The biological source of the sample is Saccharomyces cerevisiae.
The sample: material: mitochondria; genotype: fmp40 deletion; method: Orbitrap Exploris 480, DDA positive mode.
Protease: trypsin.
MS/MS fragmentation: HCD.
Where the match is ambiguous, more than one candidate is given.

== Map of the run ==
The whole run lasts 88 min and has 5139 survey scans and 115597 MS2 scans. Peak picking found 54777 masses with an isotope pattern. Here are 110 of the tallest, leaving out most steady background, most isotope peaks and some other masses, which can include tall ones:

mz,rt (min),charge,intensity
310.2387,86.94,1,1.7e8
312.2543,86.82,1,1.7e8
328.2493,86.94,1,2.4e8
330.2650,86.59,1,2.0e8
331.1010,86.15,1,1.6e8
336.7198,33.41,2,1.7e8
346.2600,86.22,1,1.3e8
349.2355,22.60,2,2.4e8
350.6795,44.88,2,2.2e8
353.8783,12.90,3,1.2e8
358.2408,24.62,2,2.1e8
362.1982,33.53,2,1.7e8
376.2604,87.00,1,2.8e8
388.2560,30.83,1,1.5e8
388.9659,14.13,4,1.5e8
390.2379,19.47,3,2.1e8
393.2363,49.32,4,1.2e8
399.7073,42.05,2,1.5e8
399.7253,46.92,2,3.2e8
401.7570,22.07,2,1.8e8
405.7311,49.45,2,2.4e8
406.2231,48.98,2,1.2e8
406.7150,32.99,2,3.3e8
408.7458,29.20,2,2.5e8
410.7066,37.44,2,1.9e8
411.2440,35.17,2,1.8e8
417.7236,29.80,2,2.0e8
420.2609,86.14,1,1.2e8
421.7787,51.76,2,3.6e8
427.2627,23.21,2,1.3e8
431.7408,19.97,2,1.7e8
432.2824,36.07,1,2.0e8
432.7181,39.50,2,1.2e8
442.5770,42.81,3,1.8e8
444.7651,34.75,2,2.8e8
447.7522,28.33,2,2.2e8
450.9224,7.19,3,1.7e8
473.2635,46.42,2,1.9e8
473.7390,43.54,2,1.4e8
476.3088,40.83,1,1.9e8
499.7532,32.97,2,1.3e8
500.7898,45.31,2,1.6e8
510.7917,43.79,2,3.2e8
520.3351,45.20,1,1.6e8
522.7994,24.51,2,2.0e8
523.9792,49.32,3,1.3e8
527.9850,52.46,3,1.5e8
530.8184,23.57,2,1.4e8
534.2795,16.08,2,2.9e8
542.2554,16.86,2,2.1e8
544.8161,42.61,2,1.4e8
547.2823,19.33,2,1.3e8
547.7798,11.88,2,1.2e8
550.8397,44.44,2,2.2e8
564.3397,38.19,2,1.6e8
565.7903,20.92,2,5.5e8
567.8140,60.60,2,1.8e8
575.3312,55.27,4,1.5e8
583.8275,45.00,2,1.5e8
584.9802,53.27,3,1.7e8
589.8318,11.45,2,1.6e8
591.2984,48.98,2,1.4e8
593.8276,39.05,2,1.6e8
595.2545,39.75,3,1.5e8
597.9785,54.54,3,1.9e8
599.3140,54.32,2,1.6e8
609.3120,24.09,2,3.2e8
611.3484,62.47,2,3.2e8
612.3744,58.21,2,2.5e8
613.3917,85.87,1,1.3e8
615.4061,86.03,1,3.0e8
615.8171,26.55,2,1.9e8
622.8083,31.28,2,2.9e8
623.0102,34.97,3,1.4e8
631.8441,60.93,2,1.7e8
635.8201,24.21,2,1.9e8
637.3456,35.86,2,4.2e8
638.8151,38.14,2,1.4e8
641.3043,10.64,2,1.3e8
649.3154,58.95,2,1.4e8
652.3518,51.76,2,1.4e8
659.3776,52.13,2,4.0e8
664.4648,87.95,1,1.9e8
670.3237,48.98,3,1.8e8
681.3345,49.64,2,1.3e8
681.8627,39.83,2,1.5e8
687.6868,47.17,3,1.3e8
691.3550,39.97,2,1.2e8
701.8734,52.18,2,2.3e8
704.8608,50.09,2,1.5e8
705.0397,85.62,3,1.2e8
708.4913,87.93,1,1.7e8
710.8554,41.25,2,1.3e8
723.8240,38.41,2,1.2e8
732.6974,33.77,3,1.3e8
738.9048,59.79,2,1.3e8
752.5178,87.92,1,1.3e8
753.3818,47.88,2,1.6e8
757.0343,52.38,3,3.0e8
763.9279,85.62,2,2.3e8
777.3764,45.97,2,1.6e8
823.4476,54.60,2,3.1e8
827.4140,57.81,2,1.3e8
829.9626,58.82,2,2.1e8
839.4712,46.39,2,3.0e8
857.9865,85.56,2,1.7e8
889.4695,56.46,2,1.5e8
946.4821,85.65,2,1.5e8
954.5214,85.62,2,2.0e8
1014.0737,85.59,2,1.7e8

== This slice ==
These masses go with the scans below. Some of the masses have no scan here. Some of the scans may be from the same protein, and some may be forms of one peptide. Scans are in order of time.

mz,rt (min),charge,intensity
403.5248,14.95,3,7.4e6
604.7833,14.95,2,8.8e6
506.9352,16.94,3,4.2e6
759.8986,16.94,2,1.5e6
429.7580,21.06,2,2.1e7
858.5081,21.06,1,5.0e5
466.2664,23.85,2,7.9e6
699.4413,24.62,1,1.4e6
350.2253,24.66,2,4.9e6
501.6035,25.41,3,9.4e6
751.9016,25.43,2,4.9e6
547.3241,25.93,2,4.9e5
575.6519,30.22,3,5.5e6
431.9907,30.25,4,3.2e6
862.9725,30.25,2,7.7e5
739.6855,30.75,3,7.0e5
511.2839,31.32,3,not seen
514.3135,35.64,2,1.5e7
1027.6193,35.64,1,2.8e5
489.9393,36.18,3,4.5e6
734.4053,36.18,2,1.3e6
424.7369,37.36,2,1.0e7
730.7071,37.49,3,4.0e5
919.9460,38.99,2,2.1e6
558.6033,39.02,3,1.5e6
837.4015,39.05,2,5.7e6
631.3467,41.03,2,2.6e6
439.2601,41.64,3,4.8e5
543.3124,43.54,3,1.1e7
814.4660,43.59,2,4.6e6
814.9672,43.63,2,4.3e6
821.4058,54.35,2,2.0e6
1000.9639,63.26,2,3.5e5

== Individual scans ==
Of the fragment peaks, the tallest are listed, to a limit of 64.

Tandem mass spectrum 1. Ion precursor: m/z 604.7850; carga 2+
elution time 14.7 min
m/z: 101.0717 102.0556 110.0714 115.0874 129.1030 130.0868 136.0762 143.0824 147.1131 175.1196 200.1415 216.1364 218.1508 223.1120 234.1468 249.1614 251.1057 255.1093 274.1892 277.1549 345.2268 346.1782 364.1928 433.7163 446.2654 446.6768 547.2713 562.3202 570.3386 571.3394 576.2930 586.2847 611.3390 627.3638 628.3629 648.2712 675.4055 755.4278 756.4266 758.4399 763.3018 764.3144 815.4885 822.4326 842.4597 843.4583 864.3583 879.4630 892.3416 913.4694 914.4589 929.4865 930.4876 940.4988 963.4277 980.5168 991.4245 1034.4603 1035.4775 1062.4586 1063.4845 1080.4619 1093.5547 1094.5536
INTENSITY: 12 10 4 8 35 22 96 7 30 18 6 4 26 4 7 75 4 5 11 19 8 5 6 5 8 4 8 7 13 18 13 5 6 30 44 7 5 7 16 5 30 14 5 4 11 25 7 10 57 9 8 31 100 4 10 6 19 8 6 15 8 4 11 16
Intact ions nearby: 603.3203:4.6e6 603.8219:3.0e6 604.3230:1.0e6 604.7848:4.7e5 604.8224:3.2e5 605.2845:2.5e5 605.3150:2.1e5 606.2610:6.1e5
Ions assigned: 147.1131 [y1+], 218.1508 [y2+], 446.2654 [y4+], 547.2713 [y9++], 648.2712 [b5+], 763.3018 [b6+], 892.3416 [b7+], 446.6768 [b7++], 991.4245 [b8+], 1062.4586 [b9+], 129.1030 [y1-H2O+], 130.0868 [y1-NH3+], 200.1415 [y2-H2O+], 255.1093 [b2-NH3+], 1034.4603 [a9+], 102.0556 [imm E]
Match: DRDNFDEVAK
Match probability: 99%
From: Enoyl-[acyl-carrier-protein] reductase, mitochondrial (ETR1, P38071)

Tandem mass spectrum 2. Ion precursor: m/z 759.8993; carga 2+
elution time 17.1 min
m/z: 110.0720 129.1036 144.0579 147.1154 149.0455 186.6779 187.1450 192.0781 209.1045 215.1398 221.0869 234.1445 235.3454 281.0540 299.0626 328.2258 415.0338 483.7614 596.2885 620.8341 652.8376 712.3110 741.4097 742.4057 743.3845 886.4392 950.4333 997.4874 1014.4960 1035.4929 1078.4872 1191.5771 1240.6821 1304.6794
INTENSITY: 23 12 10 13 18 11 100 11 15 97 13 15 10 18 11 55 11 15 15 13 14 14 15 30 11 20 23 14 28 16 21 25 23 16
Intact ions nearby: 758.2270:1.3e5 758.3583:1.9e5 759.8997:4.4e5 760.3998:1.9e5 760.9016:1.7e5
Ions assigned: 147.1154 [y1+], 234.1445 [y2+], 712.3110 [y6+], 950.4333 [y8+], 1078.4872 [y9+], 1191.5771 [y10+], 596.2885 [y10++], 1304.6794 [y11+], 652.8376 [y11++], 215.1398 [b2+], 328.2258 [b3+], 129.1036 [y1-H2O+], 1014.4960 [y9-CH4SO+], 620.8341 [y11-CH4SO++], 187.1450 [a2+], 110.0720 [imm H]
Match: TILIQTHEM[Oxidation]TTSK
Match probability: 99%
From: Altered inheritance of mitochondria protein 24, mitochondrial (AIM24, P47127)

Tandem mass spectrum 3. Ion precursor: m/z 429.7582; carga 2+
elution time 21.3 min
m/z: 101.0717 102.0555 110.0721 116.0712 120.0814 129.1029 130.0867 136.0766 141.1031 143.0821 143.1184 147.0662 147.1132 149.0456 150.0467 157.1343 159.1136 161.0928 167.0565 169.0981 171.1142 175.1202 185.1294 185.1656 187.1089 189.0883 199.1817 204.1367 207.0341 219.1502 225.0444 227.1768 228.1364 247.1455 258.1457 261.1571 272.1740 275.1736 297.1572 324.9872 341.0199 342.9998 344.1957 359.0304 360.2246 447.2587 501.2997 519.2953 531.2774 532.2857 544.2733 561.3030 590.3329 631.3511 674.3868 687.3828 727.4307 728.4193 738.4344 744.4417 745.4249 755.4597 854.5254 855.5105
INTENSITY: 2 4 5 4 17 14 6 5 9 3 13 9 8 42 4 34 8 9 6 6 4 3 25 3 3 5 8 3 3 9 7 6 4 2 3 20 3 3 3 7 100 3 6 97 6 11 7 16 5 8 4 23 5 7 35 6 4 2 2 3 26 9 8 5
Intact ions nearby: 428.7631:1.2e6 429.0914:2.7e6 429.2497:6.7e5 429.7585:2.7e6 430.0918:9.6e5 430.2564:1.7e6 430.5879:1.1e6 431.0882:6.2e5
Ions assigned: 147.1132 [y1+], 204.1367 [y2+], 261.1571 [y3+], 360.2246 [y4+], 447.2587 [y5+], 561.3030 [y6+], 674.3868 [y7+], 745.4249 [y8+], 185.1294 [b2+], 129.1029 [y1-H2O+], 130.0867 [y1-NH3+], 187.1089 [y2-NH3+], 544.2733 [y6-NH3+], 157.1343 [a2+]
Match: LALNSVGGK
Match probability: 99%
From: Enoyl-[acyl-carrier-protein] reductase, mitochondrial (ETR1, P38071)

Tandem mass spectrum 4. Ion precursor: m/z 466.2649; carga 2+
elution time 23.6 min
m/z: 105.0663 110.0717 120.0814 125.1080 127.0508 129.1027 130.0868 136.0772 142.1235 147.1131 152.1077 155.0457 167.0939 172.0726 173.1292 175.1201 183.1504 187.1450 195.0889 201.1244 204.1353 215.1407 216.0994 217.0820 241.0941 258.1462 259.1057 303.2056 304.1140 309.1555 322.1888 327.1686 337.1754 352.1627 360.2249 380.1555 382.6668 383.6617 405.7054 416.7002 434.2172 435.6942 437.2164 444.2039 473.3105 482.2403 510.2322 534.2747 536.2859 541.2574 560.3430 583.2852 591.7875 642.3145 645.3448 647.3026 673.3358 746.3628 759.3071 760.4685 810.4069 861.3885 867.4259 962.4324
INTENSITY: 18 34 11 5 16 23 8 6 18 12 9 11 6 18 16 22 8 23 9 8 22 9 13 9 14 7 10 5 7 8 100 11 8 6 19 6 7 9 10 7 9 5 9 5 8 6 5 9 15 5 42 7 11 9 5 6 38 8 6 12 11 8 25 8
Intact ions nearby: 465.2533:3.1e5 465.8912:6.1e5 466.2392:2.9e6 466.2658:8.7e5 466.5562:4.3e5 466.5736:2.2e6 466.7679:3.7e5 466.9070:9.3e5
Ions assigned: 147.1131 [y1+], 204.1353 [y2+], 303.2056 [y3+], 360.2249 [y4+], 473.3105 [y5+], 560.3430 [y6+], 760.4685 [y8+], 172.0726 [b2+], 259.1057 [b3+], 129.1027 [y1-H2O+], 130.0868 [y1-NH3+], 155.0457 [b2-NH3+], 241.0941 [b3-H2O+], 258.1462 [internal SIG]
Match: GNSISIGVGK
Match probability: 99%
From: Large ribosomal subunit protein uL1m (MRPL1, Q04599)
Probably mixed in: LTDSLGHHVDFR [z=3] - 175.1201 [y1+], 215.1407 [b2+], 322.1888 [y2+], 437.2164 [y3+], 536.2859 [y4+], 810.4069 [y6+], 867.4259 [y7+]

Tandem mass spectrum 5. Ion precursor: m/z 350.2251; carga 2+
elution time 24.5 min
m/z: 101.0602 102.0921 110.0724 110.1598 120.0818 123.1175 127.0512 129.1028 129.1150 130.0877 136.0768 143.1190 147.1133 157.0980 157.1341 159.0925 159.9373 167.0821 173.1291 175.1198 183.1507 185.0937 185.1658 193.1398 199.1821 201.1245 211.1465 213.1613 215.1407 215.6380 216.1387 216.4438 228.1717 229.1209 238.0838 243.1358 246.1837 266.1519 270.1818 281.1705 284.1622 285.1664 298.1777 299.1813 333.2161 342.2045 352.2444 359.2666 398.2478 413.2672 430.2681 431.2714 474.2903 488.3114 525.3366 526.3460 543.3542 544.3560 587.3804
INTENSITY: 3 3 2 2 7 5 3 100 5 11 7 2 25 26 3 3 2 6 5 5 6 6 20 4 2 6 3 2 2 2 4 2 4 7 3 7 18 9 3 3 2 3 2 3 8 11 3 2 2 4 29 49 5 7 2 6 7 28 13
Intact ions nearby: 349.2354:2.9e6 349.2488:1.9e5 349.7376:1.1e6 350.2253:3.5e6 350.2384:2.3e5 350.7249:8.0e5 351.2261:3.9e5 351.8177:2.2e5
Ions assigned: 147.1133 [y1+], 246.1837 [y2+], 333.2161 [y3+], 430.2681 [y4+], 215.6380 [y4++], 543.3542 [y5+], 157.0980 [b2+], 270.1818 [b3+], 130.0877 [y1-NH3+], 228.1717 [y2-H2O+], 525.3366 [y5-H2O+], 129.1028 [a2+], 167.0821 [internal PS-H2O], 183.1507 [internal LP-CO], 185.0937 [internal PS], 185.1658 [internal VL-CO], 211.1465 [internal LP], 213.1613 [internal VL], 266.1519 [internal PSV-H2O], 284.1622 [internal PSV], 298.1777 [internal LPS]
Match: GVLPSVK
Match probability: 99%
From: Large ribosomal subunit protein uL1m (MRPL1, Q04599)

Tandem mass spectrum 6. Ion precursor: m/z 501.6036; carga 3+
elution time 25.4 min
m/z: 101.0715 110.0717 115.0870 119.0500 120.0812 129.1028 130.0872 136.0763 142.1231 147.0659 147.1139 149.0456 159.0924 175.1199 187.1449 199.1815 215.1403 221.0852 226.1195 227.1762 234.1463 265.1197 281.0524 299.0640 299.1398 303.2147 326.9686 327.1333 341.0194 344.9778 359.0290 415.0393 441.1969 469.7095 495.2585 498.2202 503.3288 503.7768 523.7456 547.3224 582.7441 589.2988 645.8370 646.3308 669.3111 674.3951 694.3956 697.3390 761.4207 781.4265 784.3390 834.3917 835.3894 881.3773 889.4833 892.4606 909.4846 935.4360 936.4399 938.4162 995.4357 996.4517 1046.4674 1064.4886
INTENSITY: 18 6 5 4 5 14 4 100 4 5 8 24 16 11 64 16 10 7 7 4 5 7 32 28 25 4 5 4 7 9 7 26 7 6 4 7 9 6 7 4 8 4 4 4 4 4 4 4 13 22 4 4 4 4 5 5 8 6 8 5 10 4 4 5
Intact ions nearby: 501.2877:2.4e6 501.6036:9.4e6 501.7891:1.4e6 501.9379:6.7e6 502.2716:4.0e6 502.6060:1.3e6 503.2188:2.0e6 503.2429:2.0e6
Compared with scan 2, this peptide measures about 16.00 Da lighter. Recurring here: scan 2's b2+, y1+ and y2+.
Ions assigned: 147.1139 [y1+], 234.1463 [y2+], 215.1403 [b2+], 129.1028 [y1-H2O+], 130.0872 [y1-NH3+], 159.0924 [y3-H2O++], 187.1449 [a2+], 101.0715 [imm Q], 110.0717 [imm H]
Match: TILIQTHEMTTSK
Match probability: 90%
From: Altered inheritance of mitochondria protein 24, mitochondrial (AIM24, P47127)

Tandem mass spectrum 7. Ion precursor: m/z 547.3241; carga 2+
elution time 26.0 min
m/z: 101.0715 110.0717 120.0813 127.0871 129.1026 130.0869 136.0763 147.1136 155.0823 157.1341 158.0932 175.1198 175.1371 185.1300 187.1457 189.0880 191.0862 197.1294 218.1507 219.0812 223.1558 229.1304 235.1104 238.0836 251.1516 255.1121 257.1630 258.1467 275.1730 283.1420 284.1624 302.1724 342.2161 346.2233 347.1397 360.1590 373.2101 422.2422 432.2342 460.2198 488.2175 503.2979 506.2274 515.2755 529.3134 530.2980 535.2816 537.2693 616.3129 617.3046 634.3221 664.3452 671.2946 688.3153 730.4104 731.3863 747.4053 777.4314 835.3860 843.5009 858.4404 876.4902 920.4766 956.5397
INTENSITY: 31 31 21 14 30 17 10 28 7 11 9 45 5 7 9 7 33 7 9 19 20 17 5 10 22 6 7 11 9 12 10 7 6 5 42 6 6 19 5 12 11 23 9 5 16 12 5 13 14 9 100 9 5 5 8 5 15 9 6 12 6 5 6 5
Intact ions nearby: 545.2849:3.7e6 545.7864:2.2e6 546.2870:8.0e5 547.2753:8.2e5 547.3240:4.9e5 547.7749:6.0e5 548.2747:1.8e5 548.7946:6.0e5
Ions assigned: 147.1136 [y1+], 218.1507 [y2+], 730.4104 [y8+], 843.5009 [y9+], 251.1516 [b2+], 664.3452 [b7+], 777.4314 [b8+], 876.4902 [b9+], 129.1026 [y1-H2O+], 130.0869 [y1-NH3+], 346.2233 [b3-H2O+], 223.1558 [a2+], 110.0717 [imm H]
Match: HLIGGADLVAK
Match probability: 99%
From: Large ribosomal subunit protein uL1m (MRPL1, Q04599)

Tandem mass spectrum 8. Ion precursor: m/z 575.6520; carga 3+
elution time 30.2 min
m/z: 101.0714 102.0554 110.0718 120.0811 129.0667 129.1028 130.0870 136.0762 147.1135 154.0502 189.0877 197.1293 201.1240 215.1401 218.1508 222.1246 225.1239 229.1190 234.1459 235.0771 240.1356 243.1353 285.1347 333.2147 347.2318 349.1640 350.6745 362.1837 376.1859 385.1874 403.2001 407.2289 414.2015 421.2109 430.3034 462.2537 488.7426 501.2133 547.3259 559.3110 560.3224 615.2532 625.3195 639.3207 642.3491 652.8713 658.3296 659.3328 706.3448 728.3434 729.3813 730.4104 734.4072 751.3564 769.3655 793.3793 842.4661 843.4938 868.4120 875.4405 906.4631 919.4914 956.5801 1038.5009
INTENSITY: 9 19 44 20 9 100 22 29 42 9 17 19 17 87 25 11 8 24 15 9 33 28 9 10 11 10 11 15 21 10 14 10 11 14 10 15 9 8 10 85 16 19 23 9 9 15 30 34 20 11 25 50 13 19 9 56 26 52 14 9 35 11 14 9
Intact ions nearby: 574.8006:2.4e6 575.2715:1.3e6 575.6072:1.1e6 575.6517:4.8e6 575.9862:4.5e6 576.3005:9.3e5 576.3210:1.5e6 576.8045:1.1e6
Relative to scan 7, this peptide measures about 631.30 Da heavier. The peaks in common include scan 7's y1+, y2+, y8+ and y9+.
Ions assigned: 147.1135 [y1+], 218.1508 [y2+], 430.3034 [y4+], 730.4104 [y8+], 843.4938 [y9+], 956.5801 [y10+], 547.3259 [y11++], 652.8713 [y13++], 734.4072 [y14++], 421.2109 [b3+], 769.3655 [b6+], 385.1874 [b6++], 129.1028 [y1-H2O+], 130.0870 [y1-NH3+], 201.1240 [y2-NH3+], 240.1356 [b2-H2O+], 403.2001 [b3-H2O+], 751.3564 [b6-H2O+], 376.1859 [b6-H2O++], 639.3207 [b12-H2O++], 102.0554 [a1+], 349.1640 [internal PNH], 110.0718 [imm H], 136.0762 [imm Y]
Match: EKYPNHLIGGADLVAK
Match probability: 99%
From: Large ribosomal subunit protein uL1m (MRPL1, Q04599)

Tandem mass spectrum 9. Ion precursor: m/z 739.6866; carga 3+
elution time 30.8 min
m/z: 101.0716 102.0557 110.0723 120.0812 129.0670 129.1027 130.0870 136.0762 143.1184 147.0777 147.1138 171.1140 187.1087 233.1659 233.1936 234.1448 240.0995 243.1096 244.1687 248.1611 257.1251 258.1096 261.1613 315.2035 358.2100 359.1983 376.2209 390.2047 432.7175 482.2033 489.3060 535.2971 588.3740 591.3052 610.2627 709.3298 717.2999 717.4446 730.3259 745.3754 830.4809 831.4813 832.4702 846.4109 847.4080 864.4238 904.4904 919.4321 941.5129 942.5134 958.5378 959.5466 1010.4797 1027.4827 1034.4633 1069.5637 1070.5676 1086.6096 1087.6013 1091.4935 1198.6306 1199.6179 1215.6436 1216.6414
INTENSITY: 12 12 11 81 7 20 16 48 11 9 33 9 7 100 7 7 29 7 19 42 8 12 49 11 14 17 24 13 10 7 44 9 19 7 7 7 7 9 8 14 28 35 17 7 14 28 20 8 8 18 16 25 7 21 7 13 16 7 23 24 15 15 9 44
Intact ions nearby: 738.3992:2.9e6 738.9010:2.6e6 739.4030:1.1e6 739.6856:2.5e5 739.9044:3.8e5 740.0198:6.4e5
Ions assigned: 147.1138 [y1+], 244.1687 [y2+], 315.2035 [y3+], 745.3754 [y7+], 919.4321 [y9+], 1034.4633 [y10+], 1091.4935 [y11+], 258.1096 [b2+], 864.4238 [b8+], 432.7175 [b8++], 1027.4827 [b9+], 129.1027 [y1-H2O+], 130.0870 [y1-NH3+], 240.0995 [b2-H2O+], 846.4109 [b8-H2O+], 847.4080 [b8-NH3+], 101.0716 [a1+], 102.0557 [imm E], 110.0723 [imm H], 136.0762 [imm Y]
Match: QELHVEGAYVGDSSN[Deamidated]DTVAPK
Match probability: 90%
From: Altered inheritance of mitochondria protein 24, mitochondrial (AIM24, P47127)

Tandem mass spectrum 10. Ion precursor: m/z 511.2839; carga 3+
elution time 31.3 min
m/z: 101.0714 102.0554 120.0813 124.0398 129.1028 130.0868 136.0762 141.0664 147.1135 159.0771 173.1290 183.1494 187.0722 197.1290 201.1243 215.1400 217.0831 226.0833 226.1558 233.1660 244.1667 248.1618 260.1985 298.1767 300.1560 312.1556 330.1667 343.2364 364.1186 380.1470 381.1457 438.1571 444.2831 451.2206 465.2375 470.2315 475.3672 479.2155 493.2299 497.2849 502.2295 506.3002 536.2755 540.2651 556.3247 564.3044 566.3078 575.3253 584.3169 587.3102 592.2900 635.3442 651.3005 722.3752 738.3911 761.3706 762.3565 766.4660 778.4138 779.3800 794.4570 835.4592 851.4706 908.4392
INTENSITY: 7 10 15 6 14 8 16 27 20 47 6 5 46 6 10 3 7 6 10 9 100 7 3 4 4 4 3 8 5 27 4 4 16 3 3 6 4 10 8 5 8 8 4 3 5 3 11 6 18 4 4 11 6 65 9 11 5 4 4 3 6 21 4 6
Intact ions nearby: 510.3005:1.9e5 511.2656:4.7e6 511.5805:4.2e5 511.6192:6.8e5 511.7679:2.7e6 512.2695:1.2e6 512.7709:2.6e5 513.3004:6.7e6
Ions assigned: 147.1135 [y1+], 248.1618 [y2+], 444.2831 [y4+], 575.3253 [y5+], 738.3911 [y6+], 851.4706 [y7+], 497.2849 [b5+], 584.3169 [b6+], 794.4570 [b8+], 129.1028 [y1-H2O+], 130.0868 [y1-NH3+], 566.3078 [b6-H2O+], 536.2755 [b10-NH3++], 556.3247 [a6+], 766.4660 [a8+], 136.0762 [imm Y]
Match: RPATASPLYMPVTK
Match probability: 99%
From: Large ribosomal subunit protein uL1m (MRPL1, Q04599)
Probably mixed in: GEISEYVPK [z=2] - 187.0722 [b2+], 244.1667 [y2+], 300.1560 [b3+], 343.2364 [y3+], 506.3002 [y4+], 635.3442 [y5+], 722.3752 [y6+], 835.4592 [y7+]

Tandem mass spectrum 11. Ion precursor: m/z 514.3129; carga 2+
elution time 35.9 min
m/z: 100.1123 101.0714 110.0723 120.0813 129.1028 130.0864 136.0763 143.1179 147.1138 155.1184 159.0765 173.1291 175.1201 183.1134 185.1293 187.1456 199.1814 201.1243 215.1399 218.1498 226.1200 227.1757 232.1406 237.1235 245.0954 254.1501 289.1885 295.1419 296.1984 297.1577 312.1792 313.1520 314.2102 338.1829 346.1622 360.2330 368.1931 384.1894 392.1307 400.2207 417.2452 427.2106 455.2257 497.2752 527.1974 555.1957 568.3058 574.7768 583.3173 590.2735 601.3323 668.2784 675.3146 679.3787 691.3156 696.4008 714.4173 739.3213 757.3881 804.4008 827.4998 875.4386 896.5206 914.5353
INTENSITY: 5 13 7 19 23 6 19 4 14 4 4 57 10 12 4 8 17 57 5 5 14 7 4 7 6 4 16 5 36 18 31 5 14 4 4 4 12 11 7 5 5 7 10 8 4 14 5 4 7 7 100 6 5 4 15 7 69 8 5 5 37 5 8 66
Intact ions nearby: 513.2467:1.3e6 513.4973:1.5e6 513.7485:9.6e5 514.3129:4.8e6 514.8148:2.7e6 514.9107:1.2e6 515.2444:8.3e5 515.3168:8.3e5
Ions assigned: 147.1138 [y1+], 218.1498 [y2+], 289.1885 [y3+], 417.2452 [y4+], 601.3323 [y6+], 714.4173 [y7+], 827.4998 [y8+], 914.5353 [y9+], 201.1243 [b2+], 314.2102 [b3+], 129.1028 [y1-H2O+], 130.0864 [y1-NH3+], 400.2207 [y4-NH3+], 497.2752 [y5-NH3+], 583.3173 [y6-H2O+], 696.4008 [y7-H2O+], 896.5206 [y9-H2O+], 183.1134 [b2-H2O+], 296.1984 [b3-H2O+], 173.1291 [a2+], 199.1814 [internal LL-CO], 226.1200 [internal PQ], 227.1757 [internal LL], 295.1419 [internal SPQ-H2O], 297.1577 [internal PQA], 313.1520 [internal SPQ], 368.1931 [internal PQAA], 384.1894 [internal SPQA], 101.0714 [imm Q]
Match: ISLLSPQAAK
Match probability: 99%
From: Altered inheritance of mitochondria protein 24, mitochondrial (AIM24, P47127)

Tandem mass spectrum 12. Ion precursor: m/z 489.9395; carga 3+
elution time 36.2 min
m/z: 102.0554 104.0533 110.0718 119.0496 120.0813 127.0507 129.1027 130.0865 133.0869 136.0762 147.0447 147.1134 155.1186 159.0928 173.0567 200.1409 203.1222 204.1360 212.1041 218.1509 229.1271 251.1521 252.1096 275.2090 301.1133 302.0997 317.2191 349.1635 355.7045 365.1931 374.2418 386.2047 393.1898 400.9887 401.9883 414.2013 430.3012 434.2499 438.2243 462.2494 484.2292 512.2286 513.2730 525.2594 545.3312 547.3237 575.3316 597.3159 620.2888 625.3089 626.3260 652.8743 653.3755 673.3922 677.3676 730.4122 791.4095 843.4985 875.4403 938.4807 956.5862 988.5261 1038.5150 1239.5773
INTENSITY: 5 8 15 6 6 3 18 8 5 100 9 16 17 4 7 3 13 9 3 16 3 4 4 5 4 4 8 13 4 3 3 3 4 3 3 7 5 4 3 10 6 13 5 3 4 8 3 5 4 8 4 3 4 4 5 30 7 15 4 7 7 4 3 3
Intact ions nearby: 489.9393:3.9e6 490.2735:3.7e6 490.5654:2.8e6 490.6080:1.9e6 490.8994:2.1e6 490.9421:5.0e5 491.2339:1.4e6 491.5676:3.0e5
Compared with scan 8, this peptide measures about 257.14 Da lighter. The peaks in common include that scan's y1+, y2+, y4+, y8+, y9+, y10+, y11++ and y13++. Moved by the same mass: that scan's b6+ to 512.2286 (b4+ here).
Ions assigned: 147.1134 [y1+], 218.1509 [y2+], 317.2191 [y3+], 430.3012 [y4+], 545.3312 [y5+], 673.3922 [y7+], 730.4122 [y8+], 843.4985 [y9+], 956.5862 [y10+], 547.3237 [y11++], 652.8743 [y13++], 512.2286 [b4+], 625.3089 [b5+], 462.2494 [b9++], 1038.5150 [b10+], 129.1027 [y1-H2O+], 130.0865 [y1-NH3+], 200.1409 [y2-H2O+], 484.2292 [a4+], 597.3159 [a5+], 212.1041 [internal PN], 251.1521 [internal HL], 252.1096 [internal NH], 301.1133 [internal GGAD], 349.1635 [internal PNH], 365.1931 [internal NHL], 575.3316 [internal PNHLI], 110.0718 [imm H], 136.0762 [imm Y], 653.3755 [y13++ 13C]
Match: YPNHLIGGADLVAK
Match probability: 99%
From: Large ribosomal subunit protein uL1m (MRPL1, Q04599)
Probably mixed in: VMGDEFNWSEKK [z=3] - 275.2090 [y2+], 677.3676 [y5+], 791.4095 [y6+], 938.4807 [y7+], 1239.5773 [y10+]

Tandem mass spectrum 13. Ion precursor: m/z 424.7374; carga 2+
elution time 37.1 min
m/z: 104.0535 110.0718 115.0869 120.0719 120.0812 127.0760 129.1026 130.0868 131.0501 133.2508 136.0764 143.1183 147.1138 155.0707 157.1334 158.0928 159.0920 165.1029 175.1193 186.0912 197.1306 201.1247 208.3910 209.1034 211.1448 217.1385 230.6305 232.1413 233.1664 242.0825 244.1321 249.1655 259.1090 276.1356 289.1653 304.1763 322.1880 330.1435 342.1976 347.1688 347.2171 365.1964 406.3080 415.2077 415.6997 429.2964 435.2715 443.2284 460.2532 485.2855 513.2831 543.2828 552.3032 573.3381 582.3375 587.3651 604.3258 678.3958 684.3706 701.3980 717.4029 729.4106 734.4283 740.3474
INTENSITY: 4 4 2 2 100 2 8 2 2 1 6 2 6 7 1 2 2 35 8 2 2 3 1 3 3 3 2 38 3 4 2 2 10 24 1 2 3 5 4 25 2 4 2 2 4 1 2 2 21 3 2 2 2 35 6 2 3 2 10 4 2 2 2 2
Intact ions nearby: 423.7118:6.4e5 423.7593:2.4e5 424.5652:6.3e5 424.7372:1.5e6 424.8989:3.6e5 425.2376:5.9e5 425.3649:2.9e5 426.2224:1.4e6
Ions assigned: 175.1193 [y1+], 232.1413 [y2+], 347.1688 [y3+], 460.2532 [y4+], 230.6305 [y4++], 573.3381 [y5+], 701.3980 [y6+], 276.1356 [b2+], 158.0928 [y1-NH3+], 330.1435 [y3-NH3+], 443.2284 [y4-NH3+], 684.3706 [y6-NH3+], 259.1090 [b2-NH3+], 120.0812 [imm F]
Match: FQILN[Deamidated]GR
Match probability: 99%
From: Altered inheritance of mitochondria protein 24, mitochondrial (AIM24, P47127)

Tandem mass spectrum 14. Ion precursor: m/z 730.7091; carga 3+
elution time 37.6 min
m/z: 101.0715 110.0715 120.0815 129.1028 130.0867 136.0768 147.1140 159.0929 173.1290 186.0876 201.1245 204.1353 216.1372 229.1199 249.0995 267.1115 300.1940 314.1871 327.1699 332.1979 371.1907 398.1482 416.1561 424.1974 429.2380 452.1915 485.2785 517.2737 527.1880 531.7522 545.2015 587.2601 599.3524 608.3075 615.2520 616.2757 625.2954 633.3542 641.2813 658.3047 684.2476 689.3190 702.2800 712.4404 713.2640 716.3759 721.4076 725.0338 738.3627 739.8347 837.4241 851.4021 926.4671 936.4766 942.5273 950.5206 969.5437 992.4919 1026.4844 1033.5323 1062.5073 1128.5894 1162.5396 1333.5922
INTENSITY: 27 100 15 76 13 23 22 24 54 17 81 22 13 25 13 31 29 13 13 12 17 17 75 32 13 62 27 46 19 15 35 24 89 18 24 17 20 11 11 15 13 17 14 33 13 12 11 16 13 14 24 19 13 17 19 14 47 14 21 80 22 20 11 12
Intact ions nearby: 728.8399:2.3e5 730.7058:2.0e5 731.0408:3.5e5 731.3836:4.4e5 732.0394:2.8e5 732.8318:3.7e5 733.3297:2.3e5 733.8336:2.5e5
Ions assigned: 147.1140 [y1+], 204.1353 [y2+], 332.1979 [y3+], 599.3524 [y6+], 712.4404 [y7+], 942.5273 [y9+], 1128.5894 [y10+], 216.1372 [b2+], 1062.5073 [b9+], 531.7522 [b9++], 689.3190 [b11++], 739.8347 [b12++], 129.1028 [y1-H2O+], 130.0867 [y1-NH3+], 485.2785 [y5-NH3+], 327.1699 [b3-H2O+], 616.2757 [b10-NH3++], 725.0338 [precursor-NH3+++], 101.0715 [imm Q], 110.0715 [imm H], 159.0929 [imm W]
Match: SKEHDSLQHWETIPGLQGK
Match probability: 99%
From: Peroxisomal acyl-coenzyme A thioester hydrolase 1 (TES1, P41903)

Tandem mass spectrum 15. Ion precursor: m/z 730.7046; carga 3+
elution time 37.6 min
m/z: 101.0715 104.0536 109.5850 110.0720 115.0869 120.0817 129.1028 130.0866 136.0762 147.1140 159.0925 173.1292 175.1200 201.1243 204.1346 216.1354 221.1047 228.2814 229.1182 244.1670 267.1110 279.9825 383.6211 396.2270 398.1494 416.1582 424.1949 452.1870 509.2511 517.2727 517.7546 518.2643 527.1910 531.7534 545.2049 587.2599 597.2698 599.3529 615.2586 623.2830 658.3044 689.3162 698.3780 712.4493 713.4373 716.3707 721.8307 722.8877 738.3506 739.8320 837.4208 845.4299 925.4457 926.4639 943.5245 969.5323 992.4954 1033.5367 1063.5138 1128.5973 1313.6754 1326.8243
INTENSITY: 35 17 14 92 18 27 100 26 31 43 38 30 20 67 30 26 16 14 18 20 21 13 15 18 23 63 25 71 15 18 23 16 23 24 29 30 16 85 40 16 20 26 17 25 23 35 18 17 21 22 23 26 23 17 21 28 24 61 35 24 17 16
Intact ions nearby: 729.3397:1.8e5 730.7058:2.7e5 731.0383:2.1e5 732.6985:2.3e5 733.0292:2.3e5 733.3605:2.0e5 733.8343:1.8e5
The same precursor as scan 14 and at about the same time. Shared peaks include that scan's b9++, b11++, b12++, y1+, y2+, y6+, y7+ and y10+.
Ions assigned: 147.1140 [y1+], 204.1346 [y2+], 599.3529 [y6+], 712.4493 [y7+], 1128.5973 [y10+], 216.1354 [b2+], 597.2698 [b5+], 925.4457 [b8+], 531.7534 [b9++], 689.3162 [b11++], 739.8320 [b12++], 129.1028 [y1-H2O+], 130.0866 [y1-NH3+], 396.2270 [internal PGLQ], 101.0715 [imm Q], 110.0720 [imm H], 159.0925 [imm W]
Match: SKEHDSLQHWETIPGLQGK
Match probability: 99%
From: Peroxisomal acyl-coenzyme A thioester hydrolase 1 (TES1, P41903)

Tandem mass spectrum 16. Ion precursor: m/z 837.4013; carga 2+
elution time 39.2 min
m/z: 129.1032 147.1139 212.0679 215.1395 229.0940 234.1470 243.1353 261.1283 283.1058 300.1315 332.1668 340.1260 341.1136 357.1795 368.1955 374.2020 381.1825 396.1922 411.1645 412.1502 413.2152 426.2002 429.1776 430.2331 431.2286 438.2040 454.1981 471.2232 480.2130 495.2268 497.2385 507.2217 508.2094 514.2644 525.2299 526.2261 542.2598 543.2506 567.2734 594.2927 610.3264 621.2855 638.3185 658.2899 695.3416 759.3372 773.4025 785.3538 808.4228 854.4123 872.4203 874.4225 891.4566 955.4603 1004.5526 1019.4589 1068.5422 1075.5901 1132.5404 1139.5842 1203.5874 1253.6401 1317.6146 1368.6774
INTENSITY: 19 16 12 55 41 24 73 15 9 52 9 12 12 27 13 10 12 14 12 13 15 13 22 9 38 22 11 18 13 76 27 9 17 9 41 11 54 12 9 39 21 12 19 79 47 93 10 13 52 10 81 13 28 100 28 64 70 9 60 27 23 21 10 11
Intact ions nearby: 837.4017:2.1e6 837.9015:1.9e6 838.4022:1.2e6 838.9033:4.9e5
Ions assigned: 147.1139 [y1+], 234.1470 [y2+], 381.1825 [y3+], 438.2040 [y4+], 495.2268 [y5+], 658.2899 [y6+], 759.3372 [y7+], 872.4203 [y8+], 1019.4589 [y9+], 1132.5404 [y10+], 1203.5874 [y11+], 1317.6146 [y12+], 243.1353 [b2+], 357.1795 [b3+], 471.2232 [b4+], 542.2598 [b5+], 129.1032 [y1-H2O+], 431.2286 [y5-CH4SO+], 594.2927 [y6-CH4SO+], 695.3416 [y7-CH4SO+], 808.4228 [y8-CH4SO+], 854.4123 [y8-H2O+], 955.4603 [y9-CH4SO+], 1068.5422 [y10-CH4SO+], 1139.5842 [y11-CH4SO+], 454.1981 [b4-NH3+], 525.2299 [b5-NH3+], 638.3185 [b6-NH3+], 785.3538 [b7-NH3+], 215.1395 [a2+], 514.2644 [a5+], 229.0940 [internal NN], 261.1283 [internal LM[Oxidation]], 300.1315 [internal NNA], 332.1668 [internal ALM[Oxidation]], 413.2152 [internal NNAL], 429.1776 [internal ENNA]
Match: LENNALM[Oxidation]LTYGGM[Oxidation]SK
Match probability: 99%
From: Enoyl-[acyl-carrier-protein] reductase, mitochondrial (ETR1, P38071)

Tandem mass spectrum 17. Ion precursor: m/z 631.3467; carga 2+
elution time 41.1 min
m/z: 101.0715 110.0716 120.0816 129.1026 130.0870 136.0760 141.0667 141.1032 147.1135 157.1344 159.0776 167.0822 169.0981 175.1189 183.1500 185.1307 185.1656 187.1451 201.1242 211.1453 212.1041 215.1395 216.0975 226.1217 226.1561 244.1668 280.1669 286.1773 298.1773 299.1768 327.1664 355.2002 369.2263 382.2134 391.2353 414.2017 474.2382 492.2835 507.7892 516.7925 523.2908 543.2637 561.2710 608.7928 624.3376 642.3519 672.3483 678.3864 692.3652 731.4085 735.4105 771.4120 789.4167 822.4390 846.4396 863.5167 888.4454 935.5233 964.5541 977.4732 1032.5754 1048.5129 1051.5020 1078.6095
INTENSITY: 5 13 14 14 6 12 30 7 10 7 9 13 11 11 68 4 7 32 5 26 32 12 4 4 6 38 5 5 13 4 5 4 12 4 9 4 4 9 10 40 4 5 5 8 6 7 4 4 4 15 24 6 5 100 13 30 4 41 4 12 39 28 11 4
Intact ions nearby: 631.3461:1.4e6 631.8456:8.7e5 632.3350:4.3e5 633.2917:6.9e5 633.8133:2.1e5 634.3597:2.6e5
Ions assigned: 147.1135 [y1+], 244.1668 [y2+], 391.2353 [y3+], 492.2835 [y4+], 678.3864 [y6+], 735.4105 [y7+], 822.4390 [y8+], 935.5233 [y9+], 1032.5754 [y10+], 516.7925 [y10++], 159.0776 [b2+], 327.1664 [b4+], 129.1026 [y1-H2O+], 130.0870 [y1-NH3+], 226.1561 [y2-H2O+], 507.7892 [y10-H2O++], 141.0667 [b2-H2O+], 212.1041 [b3-H2O+], 141.1032 [internal AP-CO], 169.0981 [internal AP], 183.1500 [internal PL-CO], 201.1242 [internal LS], 211.1453 [internal PL], 280.1669 [internal PLS-H2O], 298.1773 [internal PLS], 355.2002 [internal PLSG], 120.0816 [imm F]
Match: GTAPLSGSVTFPK
Match probability: 99%
From: Large ribosomal subunit protein uL1m (MRPL1, Q04599)

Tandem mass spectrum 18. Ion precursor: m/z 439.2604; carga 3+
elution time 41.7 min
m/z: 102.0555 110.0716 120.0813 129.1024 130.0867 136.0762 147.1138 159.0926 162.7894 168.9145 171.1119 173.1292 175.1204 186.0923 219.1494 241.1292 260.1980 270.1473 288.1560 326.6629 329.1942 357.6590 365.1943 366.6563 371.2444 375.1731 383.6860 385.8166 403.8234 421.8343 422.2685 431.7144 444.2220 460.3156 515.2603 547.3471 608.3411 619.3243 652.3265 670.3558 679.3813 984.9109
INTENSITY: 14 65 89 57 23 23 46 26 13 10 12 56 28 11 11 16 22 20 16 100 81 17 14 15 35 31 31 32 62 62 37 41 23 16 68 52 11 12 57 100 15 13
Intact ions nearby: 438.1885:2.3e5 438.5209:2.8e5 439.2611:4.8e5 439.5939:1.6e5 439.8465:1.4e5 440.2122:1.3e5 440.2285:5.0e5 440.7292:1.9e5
Ions assigned: 147.1138 [y1+], 260.1980 [y2+], 460.3156 [y4+], 547.3471 [y5+], 371.2444 [b3+], 670.3558 [b6+], 129.1024 [y1-H2O+], 130.0867 [y1-NH3+], 241.1292 [b2-NH3+], 270.1473 [internal SSL-H2O], 288.1560 [internal SSL]
Match: TRLPSDVSSLIK
Match probability: 99%
From: Ethanol acetyltransferase 1 (EAT1, P53208)

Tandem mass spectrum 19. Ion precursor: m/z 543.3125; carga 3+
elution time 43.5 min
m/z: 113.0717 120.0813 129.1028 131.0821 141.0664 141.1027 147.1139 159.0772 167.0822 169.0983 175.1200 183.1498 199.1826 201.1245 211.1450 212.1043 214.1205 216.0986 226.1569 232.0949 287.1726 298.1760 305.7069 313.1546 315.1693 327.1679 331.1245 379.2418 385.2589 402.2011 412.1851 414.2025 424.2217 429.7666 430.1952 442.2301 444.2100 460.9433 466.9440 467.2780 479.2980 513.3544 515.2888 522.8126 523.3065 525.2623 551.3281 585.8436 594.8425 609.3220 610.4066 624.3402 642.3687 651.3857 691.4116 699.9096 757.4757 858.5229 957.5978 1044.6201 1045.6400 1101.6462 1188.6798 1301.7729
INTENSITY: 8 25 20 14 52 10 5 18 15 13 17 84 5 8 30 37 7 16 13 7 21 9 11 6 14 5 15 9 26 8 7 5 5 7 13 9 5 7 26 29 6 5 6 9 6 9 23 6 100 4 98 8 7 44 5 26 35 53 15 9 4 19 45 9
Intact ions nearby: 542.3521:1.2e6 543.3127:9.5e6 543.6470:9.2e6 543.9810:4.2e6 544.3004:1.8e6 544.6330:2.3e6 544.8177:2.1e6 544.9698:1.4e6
Against scan 17, the neutral mass is about 366.24 Da heavier. Recurring here: that scan's b2+ and b4+. Moved by the same mass: scan 17's y1+ to 513.3544 (y4+ here), y2+ to 610.4066 (y5+ here), y3+ to 757.4757 (y6+ here), y4+ to 858.5229 (y7+ here), y6+ to 1044.6201 (y9+ here).
Ions assigned: 175.1200 [y1+], 385.2589 [y3+], 513.3544 [y4+], 610.4066 [y5+], 305.7069 [y5++], 757.4757 [y6+], 379.2418 [y6++], 858.5229 [y7+], 429.7666 [y7++], 957.5978 [y8+], 479.2980 [y8++], 1044.6201 [y9+], 522.8126 [y9++], 1101.6462 [y10+], 551.3281 [y10++], 1188.6798 [y11+], 594.8425 [y11++], 1301.7729 [y12+], 651.3857 [y12++], 699.9096 [y13++], 466.9440 [y13+++], 159.0772 [b2+], 327.1679 [b4+], 585.8436 [y11-H2O++], 141.0664 [b2-H2O+], 212.1043 [b3-H2O+], 131.0821 [a2+], 141.1027 [internal AP-CO], 169.0983 [internal AP], 183.1498 [internal PL-CO], 201.1245 [internal LS], 211.1450 [internal PL], 226.1569 [internal PK], 232.0949 [internal SGS], 298.1760 [internal PLS], 442.2301 [internal PLSGS], 120.0813 [imm F], 467.2780 [y13+++ 13C]
Match: GTAPLSGSVTFPKPLR
Match probability: 99%
From: Large ribosomal subunit protein uL1m (MRPL1, Q04599)

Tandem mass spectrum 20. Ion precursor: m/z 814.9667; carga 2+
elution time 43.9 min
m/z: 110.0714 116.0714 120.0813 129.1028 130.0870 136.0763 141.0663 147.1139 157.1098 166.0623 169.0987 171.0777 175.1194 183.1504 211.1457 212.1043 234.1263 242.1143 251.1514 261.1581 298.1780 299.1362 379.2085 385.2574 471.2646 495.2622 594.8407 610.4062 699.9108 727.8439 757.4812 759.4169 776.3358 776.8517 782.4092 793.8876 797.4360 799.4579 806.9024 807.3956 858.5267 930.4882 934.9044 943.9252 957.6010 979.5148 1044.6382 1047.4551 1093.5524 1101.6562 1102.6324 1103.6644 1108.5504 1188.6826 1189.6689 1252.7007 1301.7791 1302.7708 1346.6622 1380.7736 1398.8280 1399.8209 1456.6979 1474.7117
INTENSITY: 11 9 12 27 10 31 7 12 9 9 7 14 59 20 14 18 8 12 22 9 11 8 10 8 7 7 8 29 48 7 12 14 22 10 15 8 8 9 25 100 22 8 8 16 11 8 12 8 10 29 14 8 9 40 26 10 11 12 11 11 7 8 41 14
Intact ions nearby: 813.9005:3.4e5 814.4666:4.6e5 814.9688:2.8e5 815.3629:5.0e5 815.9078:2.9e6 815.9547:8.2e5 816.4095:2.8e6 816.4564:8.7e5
Ions assigned: 175.1194 [y1+], 385.2574 [y3+], 610.4062 [y5+], 757.4812 [y6+], 858.5267 [y7+], 957.6010 [y8+], 1044.6382 [y9+], 1101.6562 [y10+], 1188.6826 [y11+], 594.8407 [y11++], 1301.7791 [y12+], 1398.8280 [y13+], 699.9108 [y13++], 157.1098 [y1-H2O+], 1380.7736 [y13-H2O+], 141.0663 [b2-H2O+], 212.1043 [b3-H2O+], 298.1780 [internal PLS], 120.0813 [imm F], 1399.8209 [y13+ 13C]
Match: GTAPLSGSVTFPKPLR selected as M+1
Match probability: 99%
From: Large ribosomal subunit protein uL1m (MRPL1, Q04599)

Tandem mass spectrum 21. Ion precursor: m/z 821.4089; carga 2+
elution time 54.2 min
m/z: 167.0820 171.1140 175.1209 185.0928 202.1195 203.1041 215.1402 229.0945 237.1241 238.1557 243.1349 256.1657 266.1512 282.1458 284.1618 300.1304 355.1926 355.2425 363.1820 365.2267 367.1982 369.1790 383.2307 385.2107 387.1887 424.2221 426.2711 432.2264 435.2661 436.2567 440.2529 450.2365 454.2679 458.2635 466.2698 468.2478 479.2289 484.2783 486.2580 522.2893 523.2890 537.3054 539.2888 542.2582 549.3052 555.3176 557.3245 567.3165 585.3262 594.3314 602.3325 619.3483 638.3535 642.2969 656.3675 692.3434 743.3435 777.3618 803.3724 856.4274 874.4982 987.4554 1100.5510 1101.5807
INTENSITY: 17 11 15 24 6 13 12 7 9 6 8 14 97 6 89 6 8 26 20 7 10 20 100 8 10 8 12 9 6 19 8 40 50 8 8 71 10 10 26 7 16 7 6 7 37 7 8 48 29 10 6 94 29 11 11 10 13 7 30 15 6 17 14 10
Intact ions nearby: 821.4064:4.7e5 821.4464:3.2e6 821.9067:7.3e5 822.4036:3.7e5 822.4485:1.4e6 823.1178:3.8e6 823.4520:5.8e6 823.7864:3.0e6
Against scan 16, this peptide measures about 31.98 Da lighter. The peaks in common include that scan's b2+ and b5+. Shifted by that mass: that scan's y10+ to 1100.5510.
Ions assigned: 479.2289 [y5+], 642.2969 [y6+], 743.3435 [y7+], 856.4274 [y8+], 1100.5510 [y10+], 243.1349 [b2+], 542.2582 [b5+], 215.1402 [a2+]
Match: LENNALMLTYGGMSK
Match probability: 90%
From: Enoyl-[acyl-carrier-protein] reductase, mitochondrial (ETR1, P38071)

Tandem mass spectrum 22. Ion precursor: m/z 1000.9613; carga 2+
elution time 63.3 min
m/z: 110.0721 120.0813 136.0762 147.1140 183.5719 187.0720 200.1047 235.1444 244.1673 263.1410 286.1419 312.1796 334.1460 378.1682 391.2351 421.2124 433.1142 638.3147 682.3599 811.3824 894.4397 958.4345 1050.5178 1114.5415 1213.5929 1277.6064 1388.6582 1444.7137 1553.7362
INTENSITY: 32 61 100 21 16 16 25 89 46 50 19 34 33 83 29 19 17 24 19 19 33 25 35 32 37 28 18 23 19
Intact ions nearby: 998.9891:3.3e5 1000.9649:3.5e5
Ions assigned: 147.1140 [y1+], 244.1673 [y2+], 391.2351 [y3+], 682.3599 [y5+], 958.4345 [y7+], 1114.5415 [y9+], 1277.6064 [y10+], 263.1410 [b2+], 378.1682 [b3+], 894.4397 [y7-CH4SO+], 1213.5929 [y10-CH4SO+], 235.1444 [a2+], 187.0720 [internal DA], 286.1419 [internal VDA], 120.0813 [imm F], 136.0762 [imm Y]
Match: YVDAFQYGVM[Oxidation]EYQFPK
Match probability: 99%
From: Peroxisomal acyl-coenzyme A thioester hydrolase 1 (TES1, P41903)

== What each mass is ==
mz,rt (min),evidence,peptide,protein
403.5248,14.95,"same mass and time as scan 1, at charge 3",DRDNFDEVAK,ETR1
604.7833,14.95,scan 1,DRDNFDEVAK,ETR1
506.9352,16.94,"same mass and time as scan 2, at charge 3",TILIQTHEM[Oxidation]TTSK,AIM24
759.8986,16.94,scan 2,TILIQTHEM[Oxidation]TTSK,AIM24
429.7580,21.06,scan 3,LALNSVGGK,ETR1
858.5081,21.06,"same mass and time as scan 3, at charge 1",LALNSVGGK,ETR1
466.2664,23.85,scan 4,GNSISIGVGK,MRPL1
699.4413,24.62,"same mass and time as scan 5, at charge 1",GVLPSVK,MRPL1
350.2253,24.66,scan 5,GVLPSVK,MRPL1
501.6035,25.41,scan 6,TILIQTHEMTTSK,AIM24
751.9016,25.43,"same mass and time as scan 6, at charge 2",TILIQTHEMTTSK,AIM24
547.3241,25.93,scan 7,HLIGGADLVAK,MRPL1
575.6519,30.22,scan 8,EKYPNHLIGGADLVAK,MRPL1
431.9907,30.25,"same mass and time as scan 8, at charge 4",EKYPNHLIGGADLVAK,MRPL1
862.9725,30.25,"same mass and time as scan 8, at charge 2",EKYPNHLIGGADLVAK,MRPL1
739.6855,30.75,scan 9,QELHVEGAYVGDSSN[Deamidated]DTVAPK,AIM24
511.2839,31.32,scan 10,RPATASPLYMPVTK,MRPL1
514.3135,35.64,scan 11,ISLLSPQAAK,AIM24
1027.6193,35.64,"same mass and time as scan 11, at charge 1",ISLLSPQAAK,AIM24
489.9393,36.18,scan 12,YPNHLIGGADLVAK,MRPL1
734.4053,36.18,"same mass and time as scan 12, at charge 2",YPNHLIGGADLVAK,MRPL1
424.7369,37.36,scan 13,FQILN[Deamidated]GR,AIM24
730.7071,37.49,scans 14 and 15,SKEHDSLQHWETIPGLQGK,TES1
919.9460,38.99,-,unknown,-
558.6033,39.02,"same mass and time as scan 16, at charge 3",LENNALM[Oxidation]LTYGGM[Oxidation]SK,ETR1
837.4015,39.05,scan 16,LENNALM[Oxidation]LTYGGM[Oxidation]SK,ETR1
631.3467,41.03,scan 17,GTAPLSGSVTFPK,MRPL1
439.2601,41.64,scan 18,TRLPSDVSSLIK,EAT1
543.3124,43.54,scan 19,GTAPLSGSVTFPKPLR,MRPL1
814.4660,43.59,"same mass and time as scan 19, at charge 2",GTAPLSGSVTFPKPLR,MRPL1
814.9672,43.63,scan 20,GTAPLSGSVTFPKPLR selected as M+1,MRPL1
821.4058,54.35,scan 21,LENNALMLTYGGMSK,ETR1
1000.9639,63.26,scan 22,YVDAFQYGVM[Oxidation]EYQFPK,TES1

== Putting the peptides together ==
- Scans 1, 3, 16 and 21: 3 peptides of Enoyl-[acyl-carrier-protein] reductase, mitochondrial (ETR1, P38071). These scans cover residues 209-218, 257-265 and 274-288 of its 380 residues.
- Scans 2, 6, 9, 11 and 13: 4 peptides of Altered inheritance of mitochondria protein 24, mitochondrial (AIM24, P47127). These scans cover residues 15-24, 193-199, 247-267 and 316-328 of its 394 residues.
- Scans 4, 5, 7, 8, 10, 12, 17, 19 and 20: 8 peptides of Large ribosomal subunit protein uL1m (MRPL1, Q04599). These scans cover residues 66-79, 109-124, 143-158, 193-199 and 224-233 of its 285 residues.
- Scans 14, 15 and 22: 2 peptides of Peroxisomal acyl-coenzyme A thioester hydrolase 1 (TES1, P41903). These scans cover residues 119-137 and 180-195 of its 349 residues.